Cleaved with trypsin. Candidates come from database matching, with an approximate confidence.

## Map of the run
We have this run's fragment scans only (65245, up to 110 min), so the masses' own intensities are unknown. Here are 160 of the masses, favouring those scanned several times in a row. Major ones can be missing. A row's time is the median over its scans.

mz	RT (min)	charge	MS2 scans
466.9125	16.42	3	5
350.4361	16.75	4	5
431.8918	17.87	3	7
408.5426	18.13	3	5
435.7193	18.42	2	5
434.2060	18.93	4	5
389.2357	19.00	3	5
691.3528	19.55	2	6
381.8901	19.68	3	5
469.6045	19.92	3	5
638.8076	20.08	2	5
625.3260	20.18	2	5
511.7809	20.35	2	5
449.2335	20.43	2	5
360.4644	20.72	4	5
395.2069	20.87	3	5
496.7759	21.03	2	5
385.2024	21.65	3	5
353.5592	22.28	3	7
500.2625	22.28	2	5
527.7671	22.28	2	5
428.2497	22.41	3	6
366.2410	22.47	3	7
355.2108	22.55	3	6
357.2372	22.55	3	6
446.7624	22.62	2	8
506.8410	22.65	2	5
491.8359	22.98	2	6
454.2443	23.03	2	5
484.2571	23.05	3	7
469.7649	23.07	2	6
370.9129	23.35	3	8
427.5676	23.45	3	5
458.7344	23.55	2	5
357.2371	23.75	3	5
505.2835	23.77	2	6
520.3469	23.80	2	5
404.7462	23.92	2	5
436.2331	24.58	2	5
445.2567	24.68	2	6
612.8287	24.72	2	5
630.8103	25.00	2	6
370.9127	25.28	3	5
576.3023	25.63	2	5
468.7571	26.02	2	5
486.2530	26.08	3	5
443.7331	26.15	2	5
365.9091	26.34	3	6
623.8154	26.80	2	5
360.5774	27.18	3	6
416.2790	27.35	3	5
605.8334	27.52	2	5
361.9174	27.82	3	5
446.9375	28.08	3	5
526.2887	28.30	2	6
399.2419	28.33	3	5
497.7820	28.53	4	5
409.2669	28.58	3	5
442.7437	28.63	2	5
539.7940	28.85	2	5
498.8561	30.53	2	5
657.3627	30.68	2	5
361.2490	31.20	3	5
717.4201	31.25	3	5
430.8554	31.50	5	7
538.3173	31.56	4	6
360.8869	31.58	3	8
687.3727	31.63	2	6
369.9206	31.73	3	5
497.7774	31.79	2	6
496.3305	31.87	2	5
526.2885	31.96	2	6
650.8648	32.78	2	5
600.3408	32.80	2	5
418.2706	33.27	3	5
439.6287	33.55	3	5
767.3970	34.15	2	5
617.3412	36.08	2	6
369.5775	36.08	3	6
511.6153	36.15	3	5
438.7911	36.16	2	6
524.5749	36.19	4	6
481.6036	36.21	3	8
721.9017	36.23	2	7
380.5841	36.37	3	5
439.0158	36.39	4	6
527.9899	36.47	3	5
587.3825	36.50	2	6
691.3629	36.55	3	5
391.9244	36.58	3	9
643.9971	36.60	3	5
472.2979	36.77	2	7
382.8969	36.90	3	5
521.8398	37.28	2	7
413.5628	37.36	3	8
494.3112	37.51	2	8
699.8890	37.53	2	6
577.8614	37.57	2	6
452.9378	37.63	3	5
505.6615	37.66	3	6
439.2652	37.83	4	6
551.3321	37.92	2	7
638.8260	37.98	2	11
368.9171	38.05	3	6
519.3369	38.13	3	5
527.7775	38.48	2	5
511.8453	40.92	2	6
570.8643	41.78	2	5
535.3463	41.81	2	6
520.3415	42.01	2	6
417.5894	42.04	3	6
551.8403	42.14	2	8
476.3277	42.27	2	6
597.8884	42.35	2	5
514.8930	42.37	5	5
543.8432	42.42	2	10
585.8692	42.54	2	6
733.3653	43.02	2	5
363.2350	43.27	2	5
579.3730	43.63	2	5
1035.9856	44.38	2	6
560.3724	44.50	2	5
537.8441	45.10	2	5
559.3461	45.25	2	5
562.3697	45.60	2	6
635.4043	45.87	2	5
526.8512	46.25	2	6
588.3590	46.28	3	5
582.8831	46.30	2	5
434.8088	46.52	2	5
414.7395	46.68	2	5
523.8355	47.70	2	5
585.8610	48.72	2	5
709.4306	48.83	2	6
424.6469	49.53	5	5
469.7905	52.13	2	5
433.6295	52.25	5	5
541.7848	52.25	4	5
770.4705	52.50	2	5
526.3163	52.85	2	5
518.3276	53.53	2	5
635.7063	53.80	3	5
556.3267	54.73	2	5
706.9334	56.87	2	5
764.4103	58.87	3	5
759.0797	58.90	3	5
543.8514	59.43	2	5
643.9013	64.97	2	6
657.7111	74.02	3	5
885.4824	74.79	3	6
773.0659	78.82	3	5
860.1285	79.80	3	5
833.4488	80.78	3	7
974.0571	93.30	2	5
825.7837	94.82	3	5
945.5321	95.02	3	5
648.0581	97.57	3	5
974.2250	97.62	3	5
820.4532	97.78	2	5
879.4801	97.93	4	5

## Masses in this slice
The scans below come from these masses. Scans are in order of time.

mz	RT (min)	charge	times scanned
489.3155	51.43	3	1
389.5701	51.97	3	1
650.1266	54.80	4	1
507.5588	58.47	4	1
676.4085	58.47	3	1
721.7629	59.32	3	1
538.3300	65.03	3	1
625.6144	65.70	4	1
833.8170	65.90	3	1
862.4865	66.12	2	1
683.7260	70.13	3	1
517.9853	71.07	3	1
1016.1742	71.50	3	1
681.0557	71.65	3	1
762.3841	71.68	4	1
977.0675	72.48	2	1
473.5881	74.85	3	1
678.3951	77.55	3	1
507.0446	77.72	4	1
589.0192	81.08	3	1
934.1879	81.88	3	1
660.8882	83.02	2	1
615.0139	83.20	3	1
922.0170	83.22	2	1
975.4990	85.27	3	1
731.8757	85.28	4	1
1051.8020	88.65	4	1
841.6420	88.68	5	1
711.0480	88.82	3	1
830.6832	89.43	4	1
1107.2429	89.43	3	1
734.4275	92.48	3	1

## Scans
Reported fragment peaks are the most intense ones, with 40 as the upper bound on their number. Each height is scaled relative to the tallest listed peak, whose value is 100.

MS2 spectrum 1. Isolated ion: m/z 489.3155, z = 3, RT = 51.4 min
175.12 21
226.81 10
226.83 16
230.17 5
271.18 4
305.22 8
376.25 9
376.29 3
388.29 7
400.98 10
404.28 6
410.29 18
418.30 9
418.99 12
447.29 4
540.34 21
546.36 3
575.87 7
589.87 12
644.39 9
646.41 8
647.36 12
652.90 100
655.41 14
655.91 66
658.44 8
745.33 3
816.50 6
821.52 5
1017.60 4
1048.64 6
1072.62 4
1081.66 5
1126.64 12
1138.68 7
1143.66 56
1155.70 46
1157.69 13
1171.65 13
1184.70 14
Marked peaks: 175.12 y1, 410.29 y4²⁺, 1048.64 y6, 418.30 b1, 540.34 b4²⁺, 589.87 b5²⁺, 646.41 b6²⁺, 271.18 y2-NH3, 305.22 whole tag
Possible sequences: {"[TMTpro]-INDK[TMTpro]VLR": 0.99}

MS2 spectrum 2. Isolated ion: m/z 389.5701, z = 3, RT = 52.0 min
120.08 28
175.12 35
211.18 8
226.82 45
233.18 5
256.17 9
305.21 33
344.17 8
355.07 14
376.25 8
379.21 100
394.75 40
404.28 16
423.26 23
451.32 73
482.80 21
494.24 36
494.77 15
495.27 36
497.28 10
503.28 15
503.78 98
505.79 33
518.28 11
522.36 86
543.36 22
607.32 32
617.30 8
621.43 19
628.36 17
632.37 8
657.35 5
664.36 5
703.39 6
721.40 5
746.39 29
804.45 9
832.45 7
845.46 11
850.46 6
Marked peaks: 175.12 y1, 379.21 y3, 494.24 y4, 607.32 y5, 404.28 b1, 394.75 b4²⁺, 423.26 b5²⁺, 746.39 y6-NH3, 543.36 b2-NH3, 120.08 Imm-F, 305.21 whole tag
Possible sequences: {"[TMTpro]-VRIDGFR": 0.99}

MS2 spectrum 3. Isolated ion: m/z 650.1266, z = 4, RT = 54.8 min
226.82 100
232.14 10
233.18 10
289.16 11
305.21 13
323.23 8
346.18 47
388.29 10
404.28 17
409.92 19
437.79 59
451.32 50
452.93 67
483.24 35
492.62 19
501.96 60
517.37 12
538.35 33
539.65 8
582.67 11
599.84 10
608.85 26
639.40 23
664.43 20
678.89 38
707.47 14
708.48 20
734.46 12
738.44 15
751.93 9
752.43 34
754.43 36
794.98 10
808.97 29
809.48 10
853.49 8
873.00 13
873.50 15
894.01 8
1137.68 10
Marked peaks: 451.32 y1, 538.35 y2, 639.40 y3, 754.43 y4, 853.49 y5, 437.79 b2²⁺, 409.92 b5³⁺, 678.89 b6²⁺, 452.93 b6³⁺, 752.43 b7²⁺, 501.96 b7³⁺, 808.97 b8²⁺, 539.65 b8³⁺, 873.00 b9²⁺, 305.21 whole tag, 873.50 b9²⁺ M+1
Possible sequences: {"[TMTpro]-K[TMTpro]HPQQEFLQVDTSK[TMTpro]": 0.99}

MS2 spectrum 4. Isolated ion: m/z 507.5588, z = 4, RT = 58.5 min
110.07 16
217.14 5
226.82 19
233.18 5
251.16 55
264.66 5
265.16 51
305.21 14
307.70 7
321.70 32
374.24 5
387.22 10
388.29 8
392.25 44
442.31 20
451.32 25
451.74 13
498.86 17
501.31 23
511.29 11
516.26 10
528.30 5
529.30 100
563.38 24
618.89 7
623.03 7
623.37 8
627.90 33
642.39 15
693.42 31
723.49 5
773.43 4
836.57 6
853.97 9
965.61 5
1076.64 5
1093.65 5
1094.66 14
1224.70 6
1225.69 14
Marked peaks: 451.32 y1, 442.31 y2²⁺, 498.86 y3²⁺, 563.38 y4²⁺, 627.90 y5²⁺, 693.42 y6²⁺, 392.25 b1, 529.30 b2, 265.16 b2²⁺, 642.39 b3, 321.70 b3²⁺, 773.43 b4, 387.22 b4²⁺, 451.74 b5²⁺, 516.26 b6²⁺, 618.89 y5-H2O²⁺, 511.29 b2-H2O, 501.31 a2, 110.07 Imm-H, 305.21 whole tag
Possible sequences: {"[TMTpro]-SHLMEELK[TMTpro]K[TMTpro]": 0.99}

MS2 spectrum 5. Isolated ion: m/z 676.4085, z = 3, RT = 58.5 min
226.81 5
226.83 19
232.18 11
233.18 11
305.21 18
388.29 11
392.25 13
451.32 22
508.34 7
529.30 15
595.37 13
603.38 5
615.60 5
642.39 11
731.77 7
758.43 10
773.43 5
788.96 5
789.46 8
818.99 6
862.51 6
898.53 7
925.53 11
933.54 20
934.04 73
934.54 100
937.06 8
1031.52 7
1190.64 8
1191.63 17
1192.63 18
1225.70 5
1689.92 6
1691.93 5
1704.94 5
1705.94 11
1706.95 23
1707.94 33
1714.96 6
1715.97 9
The same neutral mass as scan 4, at another charge and at about the same time. Shared peaks include that scan's b1, b2, b3, b4 and y1.
Marked peaks: 451.32 y1, 392.25 b1, 529.30 b2, 642.39 b3, 773.43 b4, 1031.52 b6, 788.96 b8²⁺, 305.21 whole tag, 789.46 b8²⁺ M+1
Possible sequences: {"[TMTpro]-SHLMEELK[TMTpro]K[TMTpro]": 0.90}

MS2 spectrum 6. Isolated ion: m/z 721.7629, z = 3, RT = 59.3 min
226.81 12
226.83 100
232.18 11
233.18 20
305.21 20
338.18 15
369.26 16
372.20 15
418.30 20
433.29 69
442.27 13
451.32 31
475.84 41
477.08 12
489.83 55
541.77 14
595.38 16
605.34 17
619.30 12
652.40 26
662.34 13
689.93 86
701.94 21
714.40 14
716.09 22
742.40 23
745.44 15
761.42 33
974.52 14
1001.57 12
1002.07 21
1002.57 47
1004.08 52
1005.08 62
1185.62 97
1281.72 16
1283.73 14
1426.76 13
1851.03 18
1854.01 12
Marked peaks: 662.34 y6, 761.42 y7, 974.52 y9, 1185.62 y11, 1426.76 y13, 369.26 b1²⁺, 433.29 b2²⁺, 489.83 b3²⁺, 595.38 b5²⁺, 652.40 b6²⁺, 701.94 b7²⁺, 372.20 y7-H2O²⁺, 716.09 prec-NH3³⁺, 305.21 whole tag
Possible sequences: {"[TMTpro]-K[TMTpro]QIPNNVVSLESAR": 0.99}

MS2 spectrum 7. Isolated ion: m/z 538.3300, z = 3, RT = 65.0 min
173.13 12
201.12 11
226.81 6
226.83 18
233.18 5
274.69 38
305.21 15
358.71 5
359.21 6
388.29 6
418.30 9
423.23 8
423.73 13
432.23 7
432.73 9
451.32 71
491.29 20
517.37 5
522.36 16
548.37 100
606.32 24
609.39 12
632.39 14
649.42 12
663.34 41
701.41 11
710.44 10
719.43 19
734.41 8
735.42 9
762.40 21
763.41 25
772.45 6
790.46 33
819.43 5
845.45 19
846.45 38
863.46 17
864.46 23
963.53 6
Marked peaks: 451.32 y1, 522.36 y2, 609.39 y3, 710.44 y4, 418.30 b1, 517.37 b2, 632.39 b3, 719.43 b4, 790.46 b5, 701.41 b4-H2O, 772.45 b5-H2O, 305.21 whole tag
Possible sequences: {"[TMTpro]-IVDSAITSAK[TMTpro]": 0.99}

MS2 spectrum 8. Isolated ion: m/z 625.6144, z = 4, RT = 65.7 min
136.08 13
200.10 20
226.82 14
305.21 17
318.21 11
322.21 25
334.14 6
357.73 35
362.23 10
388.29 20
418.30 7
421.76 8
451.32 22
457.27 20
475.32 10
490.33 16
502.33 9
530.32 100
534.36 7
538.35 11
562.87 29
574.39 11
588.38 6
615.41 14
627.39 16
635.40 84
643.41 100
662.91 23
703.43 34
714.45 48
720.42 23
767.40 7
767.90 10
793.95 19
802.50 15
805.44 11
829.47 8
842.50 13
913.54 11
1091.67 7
Marked peaks: 451.32 y1, 538.35 y2, 635.40 y3, 318.21 y3²⁺, 534.36 y4²⁺, 562.87 y5²⁺, 627.39 y6²⁺, 662.91 y7²⁺, 720.42 y8²⁺, 793.95 y9²⁺, 829.47 y10²⁺, 362.23 b1, 530.32 b3, 643.41 b4, 714.45 b5, 842.50 b6, 913.54 b7, 502.33 a3, 615.41 a4, 200.10 internal AQ, 334.14 internal AFD, 490.33 internal GK[TMTpro], 305.21 whole tag
Possible sequences: {"[TMTpro]-GPAIAQAFDAEGK[TMTpro]PSK[TMTpro]": 0.99}

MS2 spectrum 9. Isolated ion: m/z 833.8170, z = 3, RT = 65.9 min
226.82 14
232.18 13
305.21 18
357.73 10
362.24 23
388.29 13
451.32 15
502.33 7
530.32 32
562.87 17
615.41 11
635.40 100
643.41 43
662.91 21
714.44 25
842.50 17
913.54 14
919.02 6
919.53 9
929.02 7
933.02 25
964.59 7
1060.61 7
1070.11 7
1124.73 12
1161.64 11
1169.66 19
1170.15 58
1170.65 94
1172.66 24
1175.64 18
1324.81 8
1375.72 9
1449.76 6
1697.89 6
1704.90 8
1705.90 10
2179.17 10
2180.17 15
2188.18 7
Same neutral mass as scan 8, at another charge and at about the same time. The peaks in common include that scan's b4, b5, b6, b7, y1, y3, y5²⁺ and y7²⁺.
Marked peaks: 451.32 y1, 635.40 y3, 1124.73 y5, 562.87 y5²⁺, 1324.81 y7, 662.91 y7²⁺, 929.02 y12²⁺, 362.24 b1, 530.32 b3, 643.41 b4, 714.44 b5, 842.50 b6, 913.54 b7, 1060.61 b8, 1175.64 b9, 1375.72 b11, 933.02 b13²⁺, 502.33 a3, 615.41 a4, 305.21 whole tag
Possible sequences: {"[TMTpro]-GPAIAQAFDAEGK[TMTpro]PSK[TMTpro]": 0.99}

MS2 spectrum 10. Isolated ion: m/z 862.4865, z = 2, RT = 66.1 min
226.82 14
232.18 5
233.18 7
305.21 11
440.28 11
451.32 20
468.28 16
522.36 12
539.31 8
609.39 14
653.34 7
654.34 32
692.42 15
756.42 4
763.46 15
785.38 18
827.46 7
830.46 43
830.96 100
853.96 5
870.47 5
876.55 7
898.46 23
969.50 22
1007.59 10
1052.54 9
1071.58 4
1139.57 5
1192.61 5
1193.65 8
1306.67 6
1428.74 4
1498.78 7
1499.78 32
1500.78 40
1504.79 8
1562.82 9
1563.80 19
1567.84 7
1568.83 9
Marked peaks: 1192.61 y11, 1306.67 y12, 853.96 prec-NH3²⁺, 305.21 whole tag
Possible sequences: {"[TMTpro]-INGITSPNAYTLR": 0.60}
Probable second peptide in the scan: [TMTpro]-YADMLAM[Oxidation]SAK[TMTpro]/2 at m/z 862.96, with 451.32 y1, 522.36 y2, 539.31 b2, 609.39 y3, 654.34 b3, 756.42 y4, 785.38 b4, 827.46 y5, 898.46 b5, 969.50 b6

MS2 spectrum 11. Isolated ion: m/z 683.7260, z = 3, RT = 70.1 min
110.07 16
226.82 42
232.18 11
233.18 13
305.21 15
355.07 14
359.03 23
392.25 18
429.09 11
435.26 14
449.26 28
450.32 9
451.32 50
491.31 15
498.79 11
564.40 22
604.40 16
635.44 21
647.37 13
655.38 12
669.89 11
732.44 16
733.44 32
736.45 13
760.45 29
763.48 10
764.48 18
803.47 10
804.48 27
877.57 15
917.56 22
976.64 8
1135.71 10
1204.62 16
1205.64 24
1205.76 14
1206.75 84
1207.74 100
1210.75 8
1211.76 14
Marked peaks: 451.32 y1, 564.40 y2, 736.45 y4, 647.37 b3, 760.45 b4, 449.26 b5²⁺, 498.79 b6²⁺, 110.07 Imm-H, 305.21 whole tag
Possible sequences: {"[TMTpro]-LDNLHVAM[Oxidation]VGDLK[TMTpro]": 0.99}
Probable second peptide in the scan: [TMTpro]-SVIEALK[TMTpro]/2 at m/z 684.44, with 491.31 b2, 604.40 b3, 635.44 y3, 733.44 b4, 764.48 y4, 804.48 b5, 877.57 y5, 917.56 b6, 976.64 y6

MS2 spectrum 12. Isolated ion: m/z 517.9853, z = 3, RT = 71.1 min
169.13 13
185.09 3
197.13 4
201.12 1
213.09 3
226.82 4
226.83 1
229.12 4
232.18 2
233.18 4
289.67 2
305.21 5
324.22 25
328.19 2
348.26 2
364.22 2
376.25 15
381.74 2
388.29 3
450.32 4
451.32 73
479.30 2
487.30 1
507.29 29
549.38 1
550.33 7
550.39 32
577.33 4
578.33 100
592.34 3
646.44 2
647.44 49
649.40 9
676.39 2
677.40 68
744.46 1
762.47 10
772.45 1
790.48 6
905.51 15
Marked peaks: 451.32 y1, 550.39 y2, 647.44 y3, 324.22 y3²⁺, 762.47 y4, 381.74 y4²⁺, 376.25 b1, 507.29 b2, 578.33 b3, 677.40 b4, 790.48 b5, 905.51 b6, 744.46 y4-H2O, 348.26 a1, 479.30 a2, 550.33 a3, 649.40 a4, 169.13 internal PV-CO, 185.09 internal DP-CO, 197.13 internal PV, 201.12 internal ID-CO, 213.09 internal DP, 229.12 internal ID, 328.19 internal VID, 305.21 whole tag
Possible sequences: {"[TMTpro]-AMAVIDPVK[TMTpro]": 0.99}

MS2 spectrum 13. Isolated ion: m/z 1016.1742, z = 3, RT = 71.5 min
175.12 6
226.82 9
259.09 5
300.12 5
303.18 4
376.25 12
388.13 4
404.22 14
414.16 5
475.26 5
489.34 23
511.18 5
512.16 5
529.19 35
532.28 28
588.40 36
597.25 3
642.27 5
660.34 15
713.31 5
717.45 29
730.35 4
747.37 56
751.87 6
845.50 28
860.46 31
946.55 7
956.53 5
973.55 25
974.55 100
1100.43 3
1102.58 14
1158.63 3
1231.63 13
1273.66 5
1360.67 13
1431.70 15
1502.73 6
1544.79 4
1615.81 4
Marked peaks: 175.12 y1, 303.18 y2, 404.22 y3, 475.26 y4, 532.28 y5, 660.34 y6, 747.37 y7, 860.46 y8, 973.55 y9, 1102.58 y10, 1231.63 y11, 1360.67 y12, 1431.70 y13, 1544.79 y14, 376.25 b1, 489.34 b2, 588.40 b3, 717.45 b4, 845.50 b5, 974.55 b6, 1158.63 b8, 1273.66 b9, 1502.73 b11, 1615.81 b12, 730.35 y7-NH3, 956.53 b6-H2O, 946.55 a6, 259.09 internal EE, 300.12 internal PSD, 388.13 internal EEE, 414.16 internal PSDN, 529.19 internal PSDND, 642.27 internal PSDNDL
Possible sequences: {"[TMTpro]-ALVEQEPSDNDLAEEELLSQGATQR": 0.99}

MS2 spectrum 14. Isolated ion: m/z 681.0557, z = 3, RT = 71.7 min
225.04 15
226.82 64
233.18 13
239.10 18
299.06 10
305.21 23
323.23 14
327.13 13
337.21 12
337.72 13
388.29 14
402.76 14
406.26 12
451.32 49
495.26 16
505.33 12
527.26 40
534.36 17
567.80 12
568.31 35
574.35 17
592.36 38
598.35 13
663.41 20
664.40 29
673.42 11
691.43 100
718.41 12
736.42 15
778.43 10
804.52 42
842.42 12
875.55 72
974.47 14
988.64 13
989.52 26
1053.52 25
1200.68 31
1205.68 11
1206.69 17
Marked peaks: 451.32 y1, 598.35 y2, 842.42 y4, 1053.52 y6, 527.26 y6²⁺, 406.26 b1, 505.33 b2, 592.36 b3, 691.43 b4, 804.52 b5, 875.55 b6, 988.64 b7, 534.36 y2-CH4SO, 778.43 y4-CH4SO, 989.52 y6-CH4SO, 495.26 y6-CH4SO²⁺, 574.35 b3-H2O, 673.42 b4-H2O, 327.13 internal PND, 305.21 whole tag
Possible sequences: {"[TMTpro]-TVSVLALPNDEM[Oxidation]K[TMTpro]": 0.99}

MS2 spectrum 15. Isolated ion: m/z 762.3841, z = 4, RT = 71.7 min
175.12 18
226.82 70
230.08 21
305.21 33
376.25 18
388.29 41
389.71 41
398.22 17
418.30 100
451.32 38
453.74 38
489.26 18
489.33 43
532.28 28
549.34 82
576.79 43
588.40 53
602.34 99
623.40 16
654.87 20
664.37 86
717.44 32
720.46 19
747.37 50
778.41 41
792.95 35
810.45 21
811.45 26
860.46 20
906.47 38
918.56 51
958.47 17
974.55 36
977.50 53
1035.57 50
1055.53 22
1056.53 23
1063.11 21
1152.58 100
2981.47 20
Same neutral mass as scan 13, in a different charge state and at about the same time. Shared peaks include that scan's b2, b3, b4, b6, y1, y5, y7 and y8.
Marked peaks: 175.12 y1, 532.28 y5, 747.37 y7, 860.46 y8, 376.25 b1, 489.33 b2, 588.40 b3, 717.44 b4, 974.55 b6, 305.21 whole tag
Possible sequences: {"[TMTpro]-ALVEQEPSDNDLAEEELLSQGATQR": 0.90}

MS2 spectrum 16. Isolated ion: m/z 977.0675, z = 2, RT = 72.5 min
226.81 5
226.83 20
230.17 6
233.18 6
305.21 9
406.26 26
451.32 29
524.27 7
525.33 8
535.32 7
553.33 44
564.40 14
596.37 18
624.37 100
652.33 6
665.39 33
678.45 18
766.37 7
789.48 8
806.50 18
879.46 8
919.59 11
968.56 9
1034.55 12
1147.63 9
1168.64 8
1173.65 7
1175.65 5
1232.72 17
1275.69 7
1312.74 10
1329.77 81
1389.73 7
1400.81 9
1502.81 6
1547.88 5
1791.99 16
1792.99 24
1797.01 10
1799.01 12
Marked peaks: 451.32 y1, 564.40 y2, 678.45 y3, 806.50 y4, 919.59 y5, 1232.72 y8, 1329.77 y9, 665.39 y9²⁺, 1400.81 y10, 1547.88 y11, 406.26 b1, 553.33 b2, 624.37 b3, 1034.55 b7, 1147.63 b8, 1275.69 b9, 1389.73 b10, 1502.81 b11, 789.48 y4-NH3, 1312.74 y9-NH3, 535.32 b2-H2O, 525.33 a2, 596.37 a3, 968.56 prec-NH3²⁺, 524.27 internal PPSEI, 652.33 internal PPSEIQ, 305.21 whole tag
Possible sequences: {"[TMTpro]-TFAPPSEIQNLK[TMTpro]": 0.99}

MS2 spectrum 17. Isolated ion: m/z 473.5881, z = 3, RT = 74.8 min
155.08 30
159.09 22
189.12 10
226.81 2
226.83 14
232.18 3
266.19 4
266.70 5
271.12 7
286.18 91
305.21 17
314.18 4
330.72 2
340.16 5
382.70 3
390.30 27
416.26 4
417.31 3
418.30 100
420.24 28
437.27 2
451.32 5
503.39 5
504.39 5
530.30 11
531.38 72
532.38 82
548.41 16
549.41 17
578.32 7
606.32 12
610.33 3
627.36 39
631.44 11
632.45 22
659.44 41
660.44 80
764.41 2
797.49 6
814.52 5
Marked peaks: 416.26 y3, 530.30 y4, 627.36 y5, 314.18 y5²⁺, 420.24 b1, 606.32 b2, 610.33 y5-NH3, 578.32 a2, 764.41 a3, 159.09 Imm-W, 305.21 whole tag
Possible sequences: {"[TMTpro]-DWWPNQLR": 0.99}

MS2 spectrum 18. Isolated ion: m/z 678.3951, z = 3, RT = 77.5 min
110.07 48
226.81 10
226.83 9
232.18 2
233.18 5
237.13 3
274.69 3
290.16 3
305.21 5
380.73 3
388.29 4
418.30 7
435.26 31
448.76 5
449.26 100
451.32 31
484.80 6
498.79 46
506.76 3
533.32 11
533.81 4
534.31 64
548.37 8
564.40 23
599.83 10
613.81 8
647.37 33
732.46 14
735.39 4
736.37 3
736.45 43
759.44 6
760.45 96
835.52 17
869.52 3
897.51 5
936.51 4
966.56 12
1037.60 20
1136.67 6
Compared with scan 11, the neutral mass is about 15.99 Da lighter. Recurring here: that scan's b3, b4, b5²⁺, b6²⁺, y1, y2 and y4.
Marked peaks: 451.32 y1, 564.40 y2, 736.45 y4, 835.52 y5, 966.56 y6, 1037.60 y7, 1136.67 y8, 418.30 b1, 533.32 b2, 647.37 b3, 760.45 b4, 897.51 b5, 449.26 b5²⁺, 498.79 b6²⁺, 534.31 b7²⁺, 599.83 b8²⁺, 735.39 b11²⁺, 732.46 a4, 869.52 a5, 237.13 internal HV, 110.07 Imm-H, 305.21 whole tag
Possible sequences: {"[TMTpro]-LDNLHVAMVGDLK[TMTpro]": 0.99}

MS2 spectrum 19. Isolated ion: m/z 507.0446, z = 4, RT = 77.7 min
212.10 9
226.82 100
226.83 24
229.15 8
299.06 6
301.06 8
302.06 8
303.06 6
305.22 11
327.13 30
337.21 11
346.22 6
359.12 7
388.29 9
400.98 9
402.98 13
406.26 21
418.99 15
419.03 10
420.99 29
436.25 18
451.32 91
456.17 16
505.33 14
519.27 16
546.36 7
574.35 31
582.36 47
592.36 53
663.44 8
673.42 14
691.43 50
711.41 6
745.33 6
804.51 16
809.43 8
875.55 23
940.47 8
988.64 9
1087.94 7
Against scan 14, this peptide measures about 16.00 Da lighter. The peaks in common include scan 14's b1, b2, b3, b4, b5, b6, b7 and y1. Moved by the same mass, divided by the ion's charge: that scan's y2 to 582.36, y6²⁺ to 519.27.
Marked peaks: 451.32 y1, 582.36 y2, 711.41 y3, 940.47 y5, 519.27 y6²⁺, 406.26 b1, 505.33 b2, 592.36 b3, 691.43 b4, 804.51 b5, 875.55 b6, 988.64 b7, 574.35 b3-H2O, 673.42 b4-H2O, 663.44 a4, 212.10 internal PN, 327.13 internal PND, 359.12 internal NDE, 456.17 internal PNDE, 305.22 whole tag
Possible sequences: {"[TMTpro]-TVSVLALPNDEMK[TMTpro]": 0.99}

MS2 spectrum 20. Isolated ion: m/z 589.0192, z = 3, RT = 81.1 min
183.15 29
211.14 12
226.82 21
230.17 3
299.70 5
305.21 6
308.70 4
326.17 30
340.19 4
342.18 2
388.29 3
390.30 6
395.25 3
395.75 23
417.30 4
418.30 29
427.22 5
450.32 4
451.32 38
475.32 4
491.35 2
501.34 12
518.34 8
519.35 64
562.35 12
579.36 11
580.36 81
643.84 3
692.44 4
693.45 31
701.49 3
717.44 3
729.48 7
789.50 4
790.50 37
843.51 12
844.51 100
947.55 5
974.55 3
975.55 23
Marked peaks: 451.32 y1, 580.36 y2, 693.45 y3, 790.50 y4, 395.75 y4²⁺, 418.30 b1, 519.35 b2, 729.48 b4, 844.51 b5, 975.55 b6, 562.35 y2-H2O, 501.34 b2-H2O, 390.30 a1, 491.35 a2, 701.49 a4, 947.55 a6, 183.15 internal PL-CO, 211.14 internal PL, 326.17 internal PLD, 340.19 internal PIE, 342.18 internal MPI, 427.22 internal TPLD, 305.21 whole tag
Possible sequences: {"[TMTpro]-ITPLDMPIEK[TMTpro]": 0.65, "[TMTpro]-LTPLDMPIEK[TMTpro]": 0.35}
The I/L forms fit the peaks equally well.

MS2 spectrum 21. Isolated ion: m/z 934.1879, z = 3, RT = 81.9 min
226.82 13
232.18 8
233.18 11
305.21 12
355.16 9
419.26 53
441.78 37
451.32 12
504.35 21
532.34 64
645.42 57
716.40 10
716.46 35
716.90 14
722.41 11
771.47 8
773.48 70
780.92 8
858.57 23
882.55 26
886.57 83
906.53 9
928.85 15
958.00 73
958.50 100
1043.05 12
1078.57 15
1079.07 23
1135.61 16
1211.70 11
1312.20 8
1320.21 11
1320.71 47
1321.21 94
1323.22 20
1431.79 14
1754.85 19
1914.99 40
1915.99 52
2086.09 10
Marked peaks: 451.32 y1, 882.55 y4, 441.78 y4²⁺, 1211.70 y7, 1431.79 y9, 716.40 y9²⁺, 780.92 y10²⁺, 1914.99 y14, 958.00 y14²⁺, 1043.05 y16²⁺, 1078.57 y17²⁺, 419.26 b1, 532.34 b2, 645.42 b3, 716.46 b4, 773.48 b5, 886.57 b6, 504.35 a2, 858.57 a6, 355.16 internal PGAE, 305.21 whole tag, 716.90 y9²⁺ M+1, 958.50 y14²⁺ M+1, 1079.07 y17²⁺ M+1, 1915.99 y14 M+1
Possible sequences: {"[TMTpro]-NIIAGLPGAEEGYTLDQFRK[TMTpro]": 0.99}

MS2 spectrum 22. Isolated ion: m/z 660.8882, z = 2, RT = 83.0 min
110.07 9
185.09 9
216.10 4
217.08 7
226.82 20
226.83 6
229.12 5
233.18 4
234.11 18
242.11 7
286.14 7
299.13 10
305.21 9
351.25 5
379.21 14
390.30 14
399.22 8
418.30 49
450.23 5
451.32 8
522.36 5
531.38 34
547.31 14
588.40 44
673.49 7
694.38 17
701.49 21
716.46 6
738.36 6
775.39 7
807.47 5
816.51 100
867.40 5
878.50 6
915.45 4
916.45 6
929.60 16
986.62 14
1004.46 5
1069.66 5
Marked peaks: 234.11 y2, 418.30 b1, 531.38 b2, 588.40 b3, 701.49 b4, 816.51 b5, 929.60 b6, 986.62 b7, 216.10 y2-H2O, 217.08 y2-NH3, 1069.66 b8-H2O, 390.30 a1, 673.49 a4, 229.12 internal ID, 286.14 internal GID, 399.22 internal IGID, 305.21 whole tag
Possible sequences: {"[TMTpro]-IIGIDLGTTN": 0.99}

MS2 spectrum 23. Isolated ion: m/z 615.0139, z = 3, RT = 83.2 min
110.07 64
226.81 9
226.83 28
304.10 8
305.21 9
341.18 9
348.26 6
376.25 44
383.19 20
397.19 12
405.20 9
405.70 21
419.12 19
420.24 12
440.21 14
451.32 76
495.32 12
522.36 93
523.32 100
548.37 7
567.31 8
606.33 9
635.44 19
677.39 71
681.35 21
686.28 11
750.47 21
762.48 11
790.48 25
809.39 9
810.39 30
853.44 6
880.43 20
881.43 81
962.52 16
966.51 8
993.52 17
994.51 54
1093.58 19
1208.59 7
Marked peaks: 451.32 y1, 522.36 y2, 635.44 y3, 750.47 y4, 376.25 b1, 523.32 b2, 677.39 b4, 790.48 b5, 962.52 b7, 1208.59 b9, 348.26 a1, 495.32 a2, 762.48 a5, 304.10 internal N[Deamidated]GM, 383.19 internal PGLN[Deamidated], 419.12 internal N[Deamidated]GMD, 440.21 internal PGLN[Deamidated]G, 305.21 whole tag
Possible sequences: {"[TMTpro]-AFPGLN[Deamidated]GMDLAK[TMTpro]": 0.95}

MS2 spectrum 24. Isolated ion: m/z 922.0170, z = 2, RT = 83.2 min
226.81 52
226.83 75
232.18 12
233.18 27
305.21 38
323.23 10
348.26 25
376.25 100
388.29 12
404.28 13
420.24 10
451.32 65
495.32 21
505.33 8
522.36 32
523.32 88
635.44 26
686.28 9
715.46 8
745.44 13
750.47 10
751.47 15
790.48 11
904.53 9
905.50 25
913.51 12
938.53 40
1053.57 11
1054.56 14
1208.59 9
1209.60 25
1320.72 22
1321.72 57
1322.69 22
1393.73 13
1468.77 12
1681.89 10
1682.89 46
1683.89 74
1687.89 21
The same neutral mass as scan 23, at another charge and at about the same time. Recurring here: scan 23's b1, b2, b5, b9, y1, y2, y3 and y4.
Marked peaks: 451.32 y1, 522.36 y2, 635.44 y3, 750.47 y4, 938.53 y6, 1053.57 y7, 1320.72 y10, 376.25 b1, 523.32 b2, 790.48 b5, 905.50 b6, 1208.59 b9, 505.33 y2-NH3, 348.26 a1, 495.32 a2, 913.51 prec-NH3²⁺, 305.21 whole tag
Possible sequences: {"[TMTpro]-AFPGLN[Deamidated]GMDLAK[TMTpro]": 0.99}

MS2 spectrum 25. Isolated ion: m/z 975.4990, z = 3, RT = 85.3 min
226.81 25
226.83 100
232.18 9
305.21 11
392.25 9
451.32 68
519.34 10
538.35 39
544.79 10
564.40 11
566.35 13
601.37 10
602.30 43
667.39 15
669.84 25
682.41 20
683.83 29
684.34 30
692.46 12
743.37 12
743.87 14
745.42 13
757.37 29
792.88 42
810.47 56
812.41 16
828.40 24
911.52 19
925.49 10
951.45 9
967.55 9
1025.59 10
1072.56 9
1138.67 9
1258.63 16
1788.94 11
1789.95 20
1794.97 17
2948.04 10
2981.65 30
Marked peaks: 451.32 y1, 566.35 y2, 810.47 y4, 911.52 y5, 519.34 b2, 682.41 b3, 544.79 b7²⁺, 602.30 b8²⁺, 683.83 b9²⁺, 757.37 b10²⁺, 792.88 b11²⁺, 828.40 b12²⁺, 305.21 whole tag, 684.34 b9²⁺ M+1
Possible sequences: {"[TMTpro]-TIYPHGDDYFAAMNLTPFDK[TMTpro]": 0.99}
Probable second peptide in the scan: [TMTpro]-STFGDLFADQLK[TMTpro]/2 at m/z 975.55, with 564.40 y2, 692.46 y3, 812.41 b5, 925.49 b6, 1025.59 y6, 1072.56 b7, 1258.63 b9

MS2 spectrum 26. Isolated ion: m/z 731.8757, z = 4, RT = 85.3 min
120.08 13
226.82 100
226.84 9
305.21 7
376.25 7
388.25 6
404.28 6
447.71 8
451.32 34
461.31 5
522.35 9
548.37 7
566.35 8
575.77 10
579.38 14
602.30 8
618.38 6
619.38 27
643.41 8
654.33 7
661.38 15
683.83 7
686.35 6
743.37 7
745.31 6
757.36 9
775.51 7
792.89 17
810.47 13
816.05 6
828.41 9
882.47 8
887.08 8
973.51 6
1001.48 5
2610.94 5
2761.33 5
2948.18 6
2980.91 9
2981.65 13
Same neutral mass as scan 25, at another charge and at about the same time. Shared peaks include scan 25's b8²⁺, b9²⁺, b10²⁺, b11²⁺, b12²⁺, y1, y2 and y4.
Marked peaks: 451.32 y1, 566.35 y2, 810.47 y4, 602.30 b8²⁺, 683.83 b9²⁺, 757.36 b10²⁺, 792.89 b11²⁺, 828.41 b12²⁺, 120.08 Imm-F, 305.21 whole tag
Possible sequences: {"[TMTpro]-TIYPHGDDYFAAMNLTPFDK[TMTpro]": 0.90}

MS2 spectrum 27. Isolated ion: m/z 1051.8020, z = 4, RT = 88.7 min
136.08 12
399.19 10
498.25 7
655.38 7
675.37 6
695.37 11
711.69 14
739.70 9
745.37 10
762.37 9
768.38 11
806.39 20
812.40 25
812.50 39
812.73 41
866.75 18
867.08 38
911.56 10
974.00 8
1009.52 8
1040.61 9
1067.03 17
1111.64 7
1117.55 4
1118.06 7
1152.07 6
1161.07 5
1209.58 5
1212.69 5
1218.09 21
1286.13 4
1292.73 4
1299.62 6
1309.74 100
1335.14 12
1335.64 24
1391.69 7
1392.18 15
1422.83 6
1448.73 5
Marked peaks: 812.50 y7, 911.56 y8, 1040.61 y9, 1111.64 y10, 1212.69 y11, 1309.74 y12, 655.38 y12²⁺, 1422.83 y13, 695.37 b4, 675.37 b9²⁺, 974.00 b14²⁺, 1009.52 b15²⁺, 1067.03 b16²⁺, 711.69 b16³⁺, 1117.55 b17²⁺, 745.37 b17³⁺, 1161.07 b18²⁺, 1218.09 b19²⁺, 812.40 b19³⁺, 1299.62 b20²⁺, 866.75 b20³⁺, 1335.14 b21²⁺, 1391.69 b22²⁺, 1152.07 b18-H2O²⁺, 1209.58 b19-NH3²⁺, 399.19 internal PTAE, 498.25 internal PTAEV, 136.08 Imm-Y, 812.73 b19³⁺ M+1, 867.08 b20³⁺ M+1, 1118.06 b17²⁺ M+1, 1335.64 b21²⁺ M+1, 1392.18 b22²⁺ M+1
Possible sequences: {"[TMTpro]-FAGDLFHTRPLEEEADTSNYALIPTAEVPLTNLVR": 0.99}

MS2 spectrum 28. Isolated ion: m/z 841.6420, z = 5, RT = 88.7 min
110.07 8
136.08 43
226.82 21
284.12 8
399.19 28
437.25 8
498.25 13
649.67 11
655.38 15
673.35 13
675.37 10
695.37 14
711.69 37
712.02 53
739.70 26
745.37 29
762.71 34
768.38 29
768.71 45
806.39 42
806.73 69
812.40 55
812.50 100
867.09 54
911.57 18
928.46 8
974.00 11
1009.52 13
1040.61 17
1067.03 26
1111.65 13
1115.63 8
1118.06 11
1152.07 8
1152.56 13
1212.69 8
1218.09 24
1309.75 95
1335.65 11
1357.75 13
The same neutral mass as scan 27, at another charge and at about the same time. Recurring here: that scan's b19³⁺, y7, y8, y9, y10, y11, y12 and y12²⁺.
Marked peaks: 812.50 y7, 911.57 y8, 1040.61 y9, 1111.65 y10, 1212.69 y11, 1309.75 y12, 655.38 y12²⁺, 695.37 b4, 675.37 b9²⁺, 974.00 b14²⁺, 649.67 b14³⁺, 1009.52 b15²⁺, 673.35 b15³⁺, 1067.03 b16²⁺, 711.69 b16³⁺, 745.37 b17³⁺, 1218.09 b19²⁺, 812.40 b19³⁺, 1152.07 b18-H2O²⁺, 1152.56 b18-NH3²⁺, 399.19 internal PTAE, 498.25 internal PTAEV, 110.07 Imm-H, 136.08 Imm-Y, 712.02 b16³⁺ M+1
Possible sequences: {"[TMTpro]-FAGDLFHTRPLEEEADTSNYALIPTAEVPLTNLVR": 0.90}

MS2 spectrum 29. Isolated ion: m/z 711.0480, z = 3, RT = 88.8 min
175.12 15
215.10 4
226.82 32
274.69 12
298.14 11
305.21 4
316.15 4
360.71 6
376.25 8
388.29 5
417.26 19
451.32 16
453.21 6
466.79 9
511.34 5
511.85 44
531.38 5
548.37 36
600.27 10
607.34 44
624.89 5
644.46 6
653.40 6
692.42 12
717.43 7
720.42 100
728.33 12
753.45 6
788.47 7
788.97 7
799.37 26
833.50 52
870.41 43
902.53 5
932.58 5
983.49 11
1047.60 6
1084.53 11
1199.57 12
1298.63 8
Marked peaks: 175.12 y1, 453.21 y3, 600.27 y4, 728.33 y5, 799.37 y6, 870.41 y7, 983.49 y8, 1084.53 y9, 1199.57 y10, 1298.63 y11, 376.25 b1, 607.34 b4, 720.42 b5, 833.50 b6, 932.58 b7, 1047.60 b8, 692.42 a5, 215.10 internal VD, 298.14 internal VDT-H2O, 316.15 internal VDT, 305.21 whole tag
Possible sequences: {"[TMTpro]-ASSGLIVDTLAAQFYDR": 0.99}

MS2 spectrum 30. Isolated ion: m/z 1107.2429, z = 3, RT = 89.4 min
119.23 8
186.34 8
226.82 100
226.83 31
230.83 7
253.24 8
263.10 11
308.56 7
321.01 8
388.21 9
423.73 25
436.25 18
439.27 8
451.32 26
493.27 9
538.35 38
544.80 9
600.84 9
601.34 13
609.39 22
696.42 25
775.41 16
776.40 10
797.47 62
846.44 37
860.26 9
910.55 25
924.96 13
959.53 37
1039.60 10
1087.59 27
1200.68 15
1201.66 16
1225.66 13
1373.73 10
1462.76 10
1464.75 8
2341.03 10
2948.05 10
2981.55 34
Marked peaks: 451.32 y1, 538.35 y2, 609.39 y3, 696.42 y4, 797.47 y5, 910.55 y6, 1039.60 y7, 1225.66 y9, 436.25 b1, 493.27 b2, 775.41 b5, 846.44 b6, 959.53 b7, 1087.59 b8, 1200.68 b9, 1462.76 b11, 263.10 internal FD
Possible sequences: {"[TMTpro]-MGPGQALQLFDGSNQVFDAEITSASK[TMTpro]": 0.99}

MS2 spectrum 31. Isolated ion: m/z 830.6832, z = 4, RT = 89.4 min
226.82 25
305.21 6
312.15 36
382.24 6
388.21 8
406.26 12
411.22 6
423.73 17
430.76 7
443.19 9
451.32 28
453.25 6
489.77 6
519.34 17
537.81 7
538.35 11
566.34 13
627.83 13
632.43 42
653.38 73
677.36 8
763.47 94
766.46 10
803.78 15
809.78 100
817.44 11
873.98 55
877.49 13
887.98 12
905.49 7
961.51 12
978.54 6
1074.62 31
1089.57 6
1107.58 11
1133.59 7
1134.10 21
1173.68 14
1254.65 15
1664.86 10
Marked peaks: 451.32 y1, 538.35 y2, 305.21 whole tag
Possible sequences: {"[TMTpro]-MGPGQALQLFDGSNQVFDAEITSASK[TMTpro]": 0.60}

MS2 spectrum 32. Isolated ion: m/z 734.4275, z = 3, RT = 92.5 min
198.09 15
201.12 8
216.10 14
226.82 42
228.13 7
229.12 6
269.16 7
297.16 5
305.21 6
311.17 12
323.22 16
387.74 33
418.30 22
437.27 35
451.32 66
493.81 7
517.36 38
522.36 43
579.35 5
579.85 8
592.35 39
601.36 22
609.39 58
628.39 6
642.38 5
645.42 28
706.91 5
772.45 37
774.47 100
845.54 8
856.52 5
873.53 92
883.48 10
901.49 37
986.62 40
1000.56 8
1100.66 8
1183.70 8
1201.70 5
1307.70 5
Marked peaks: 451.32 y1, 522.36 y2, 609.39 y3, 772.45 y4, 901.49 y5, 1000.56 y6, 418.30 b1, 517.36 b2, 645.42 b3, 774.47 b4, 873.53 b5, 986.62 b6, 1100.66 b7, 1201.70 b8, 883.48 y5-H2O, 1183.70 b8-H2O, 845.54 a5, 198.09 internal NT-H2O, 201.12 internal TV, 216.10 internal NT, 228.13 internal VQ, 229.12 internal EV, 305.21 whole tag
Possible sequences: {"[TMTpro]-LVQEVINTVEYSAK[TMTpro]": 0.99}

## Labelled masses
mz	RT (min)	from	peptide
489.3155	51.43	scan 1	[TMTpro]-INDK[TMTpro]VLR
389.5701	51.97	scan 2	[TMTpro]-VRIDGFR
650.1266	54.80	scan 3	[TMTpro]-K[TMTpro]HPQQEFLQVDTSK[TMTpro]
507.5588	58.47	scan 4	[TMTpro]-SHLMEELK[TMTpro]K[TMTpro]
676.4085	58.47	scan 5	[TMTpro]-SHLMEELK[TMTpro]K[TMTpro]
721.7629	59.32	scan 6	[TMTpro]-K[TMTpro]QIPNNVVSLESAR
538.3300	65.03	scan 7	[TMTpro]-IVDSAITSAK[TMTpro]
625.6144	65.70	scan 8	[TMTpro]-GPAIAQAFDAEGK[TMTpro]PSK[TMTpro]
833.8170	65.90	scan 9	[TMTpro]-GPAIAQAFDAEGK[TMTpro]PSK[TMTpro]
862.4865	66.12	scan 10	[TMTpro]-INGITSPNAYTLR (uncertain)
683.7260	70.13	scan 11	[TMTpro]-LDNLHVAM[Oxidation]VGDLK[TMTpro]
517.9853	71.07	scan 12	[TMTpro]-AMAVIDPVK[TMTpro]
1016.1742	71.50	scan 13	[TMTpro]-ALVEQEPSDNDLAEEELLSQGATQR
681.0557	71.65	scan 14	[TMTpro]-TVSVLALPNDEM[Oxidation]K[TMTpro]
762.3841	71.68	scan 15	[TMTpro]-ALVEQEPSDNDLAEEELLSQGATQR
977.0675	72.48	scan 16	[TMTpro]-TFAPPSEIQNLK[TMTpro]
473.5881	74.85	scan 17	[TMTpro]-DWWPNQLR
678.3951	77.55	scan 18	[TMTpro]-LDNLHVAMVGDLK[TMTpro]
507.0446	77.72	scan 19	[TMTpro]-TVSVLALPNDEMK[TMTpro]
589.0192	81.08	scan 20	[TMTpro]-ITPLDMPIEK[TMTpro] (I or L uncertain)
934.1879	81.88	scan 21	[TMTpro]-NIIAGLPGAEEGYTLDQFRK[TMTpro]
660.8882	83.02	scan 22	[TMTpro]-IIGIDLGTTN
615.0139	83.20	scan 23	[TMTpro]-AFPGLN[Deamidated]GMDLAK[TMTpro]
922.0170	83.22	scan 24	[TMTpro]-AFPGLN[Deamidated]GMDLAK[TMTpro]
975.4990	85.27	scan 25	[TMTpro]-TIYPHGDDYFAAMNLTPFDK[TMTpro]
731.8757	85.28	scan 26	[TMTpro]-TIYPHGDDYFAAMNLTPFDK[TMTpro]
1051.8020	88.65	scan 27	[TMTpro]-FAGDLFHTRPLEEEADTSNYALIPTAEVPLTNLVR
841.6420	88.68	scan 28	[TMTpro]-FAGDLFHTRPLEEEADTSNYALIPTAEVPLTNLVR
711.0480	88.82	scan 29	[TMTpro]-ASSGLIVDTLAAQFYDR
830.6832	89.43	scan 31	[TMTpro]-MGPGQALQLFDGSNQVFDAEITSASK[TMTpro] (uncertain)
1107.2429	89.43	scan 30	[TMTpro]-MGPGQALQLFDGSNQVFDAEITSASK[TMTpro]
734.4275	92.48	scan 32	[TMTpro]-LVQEVINTVEYSAK[TMTpro]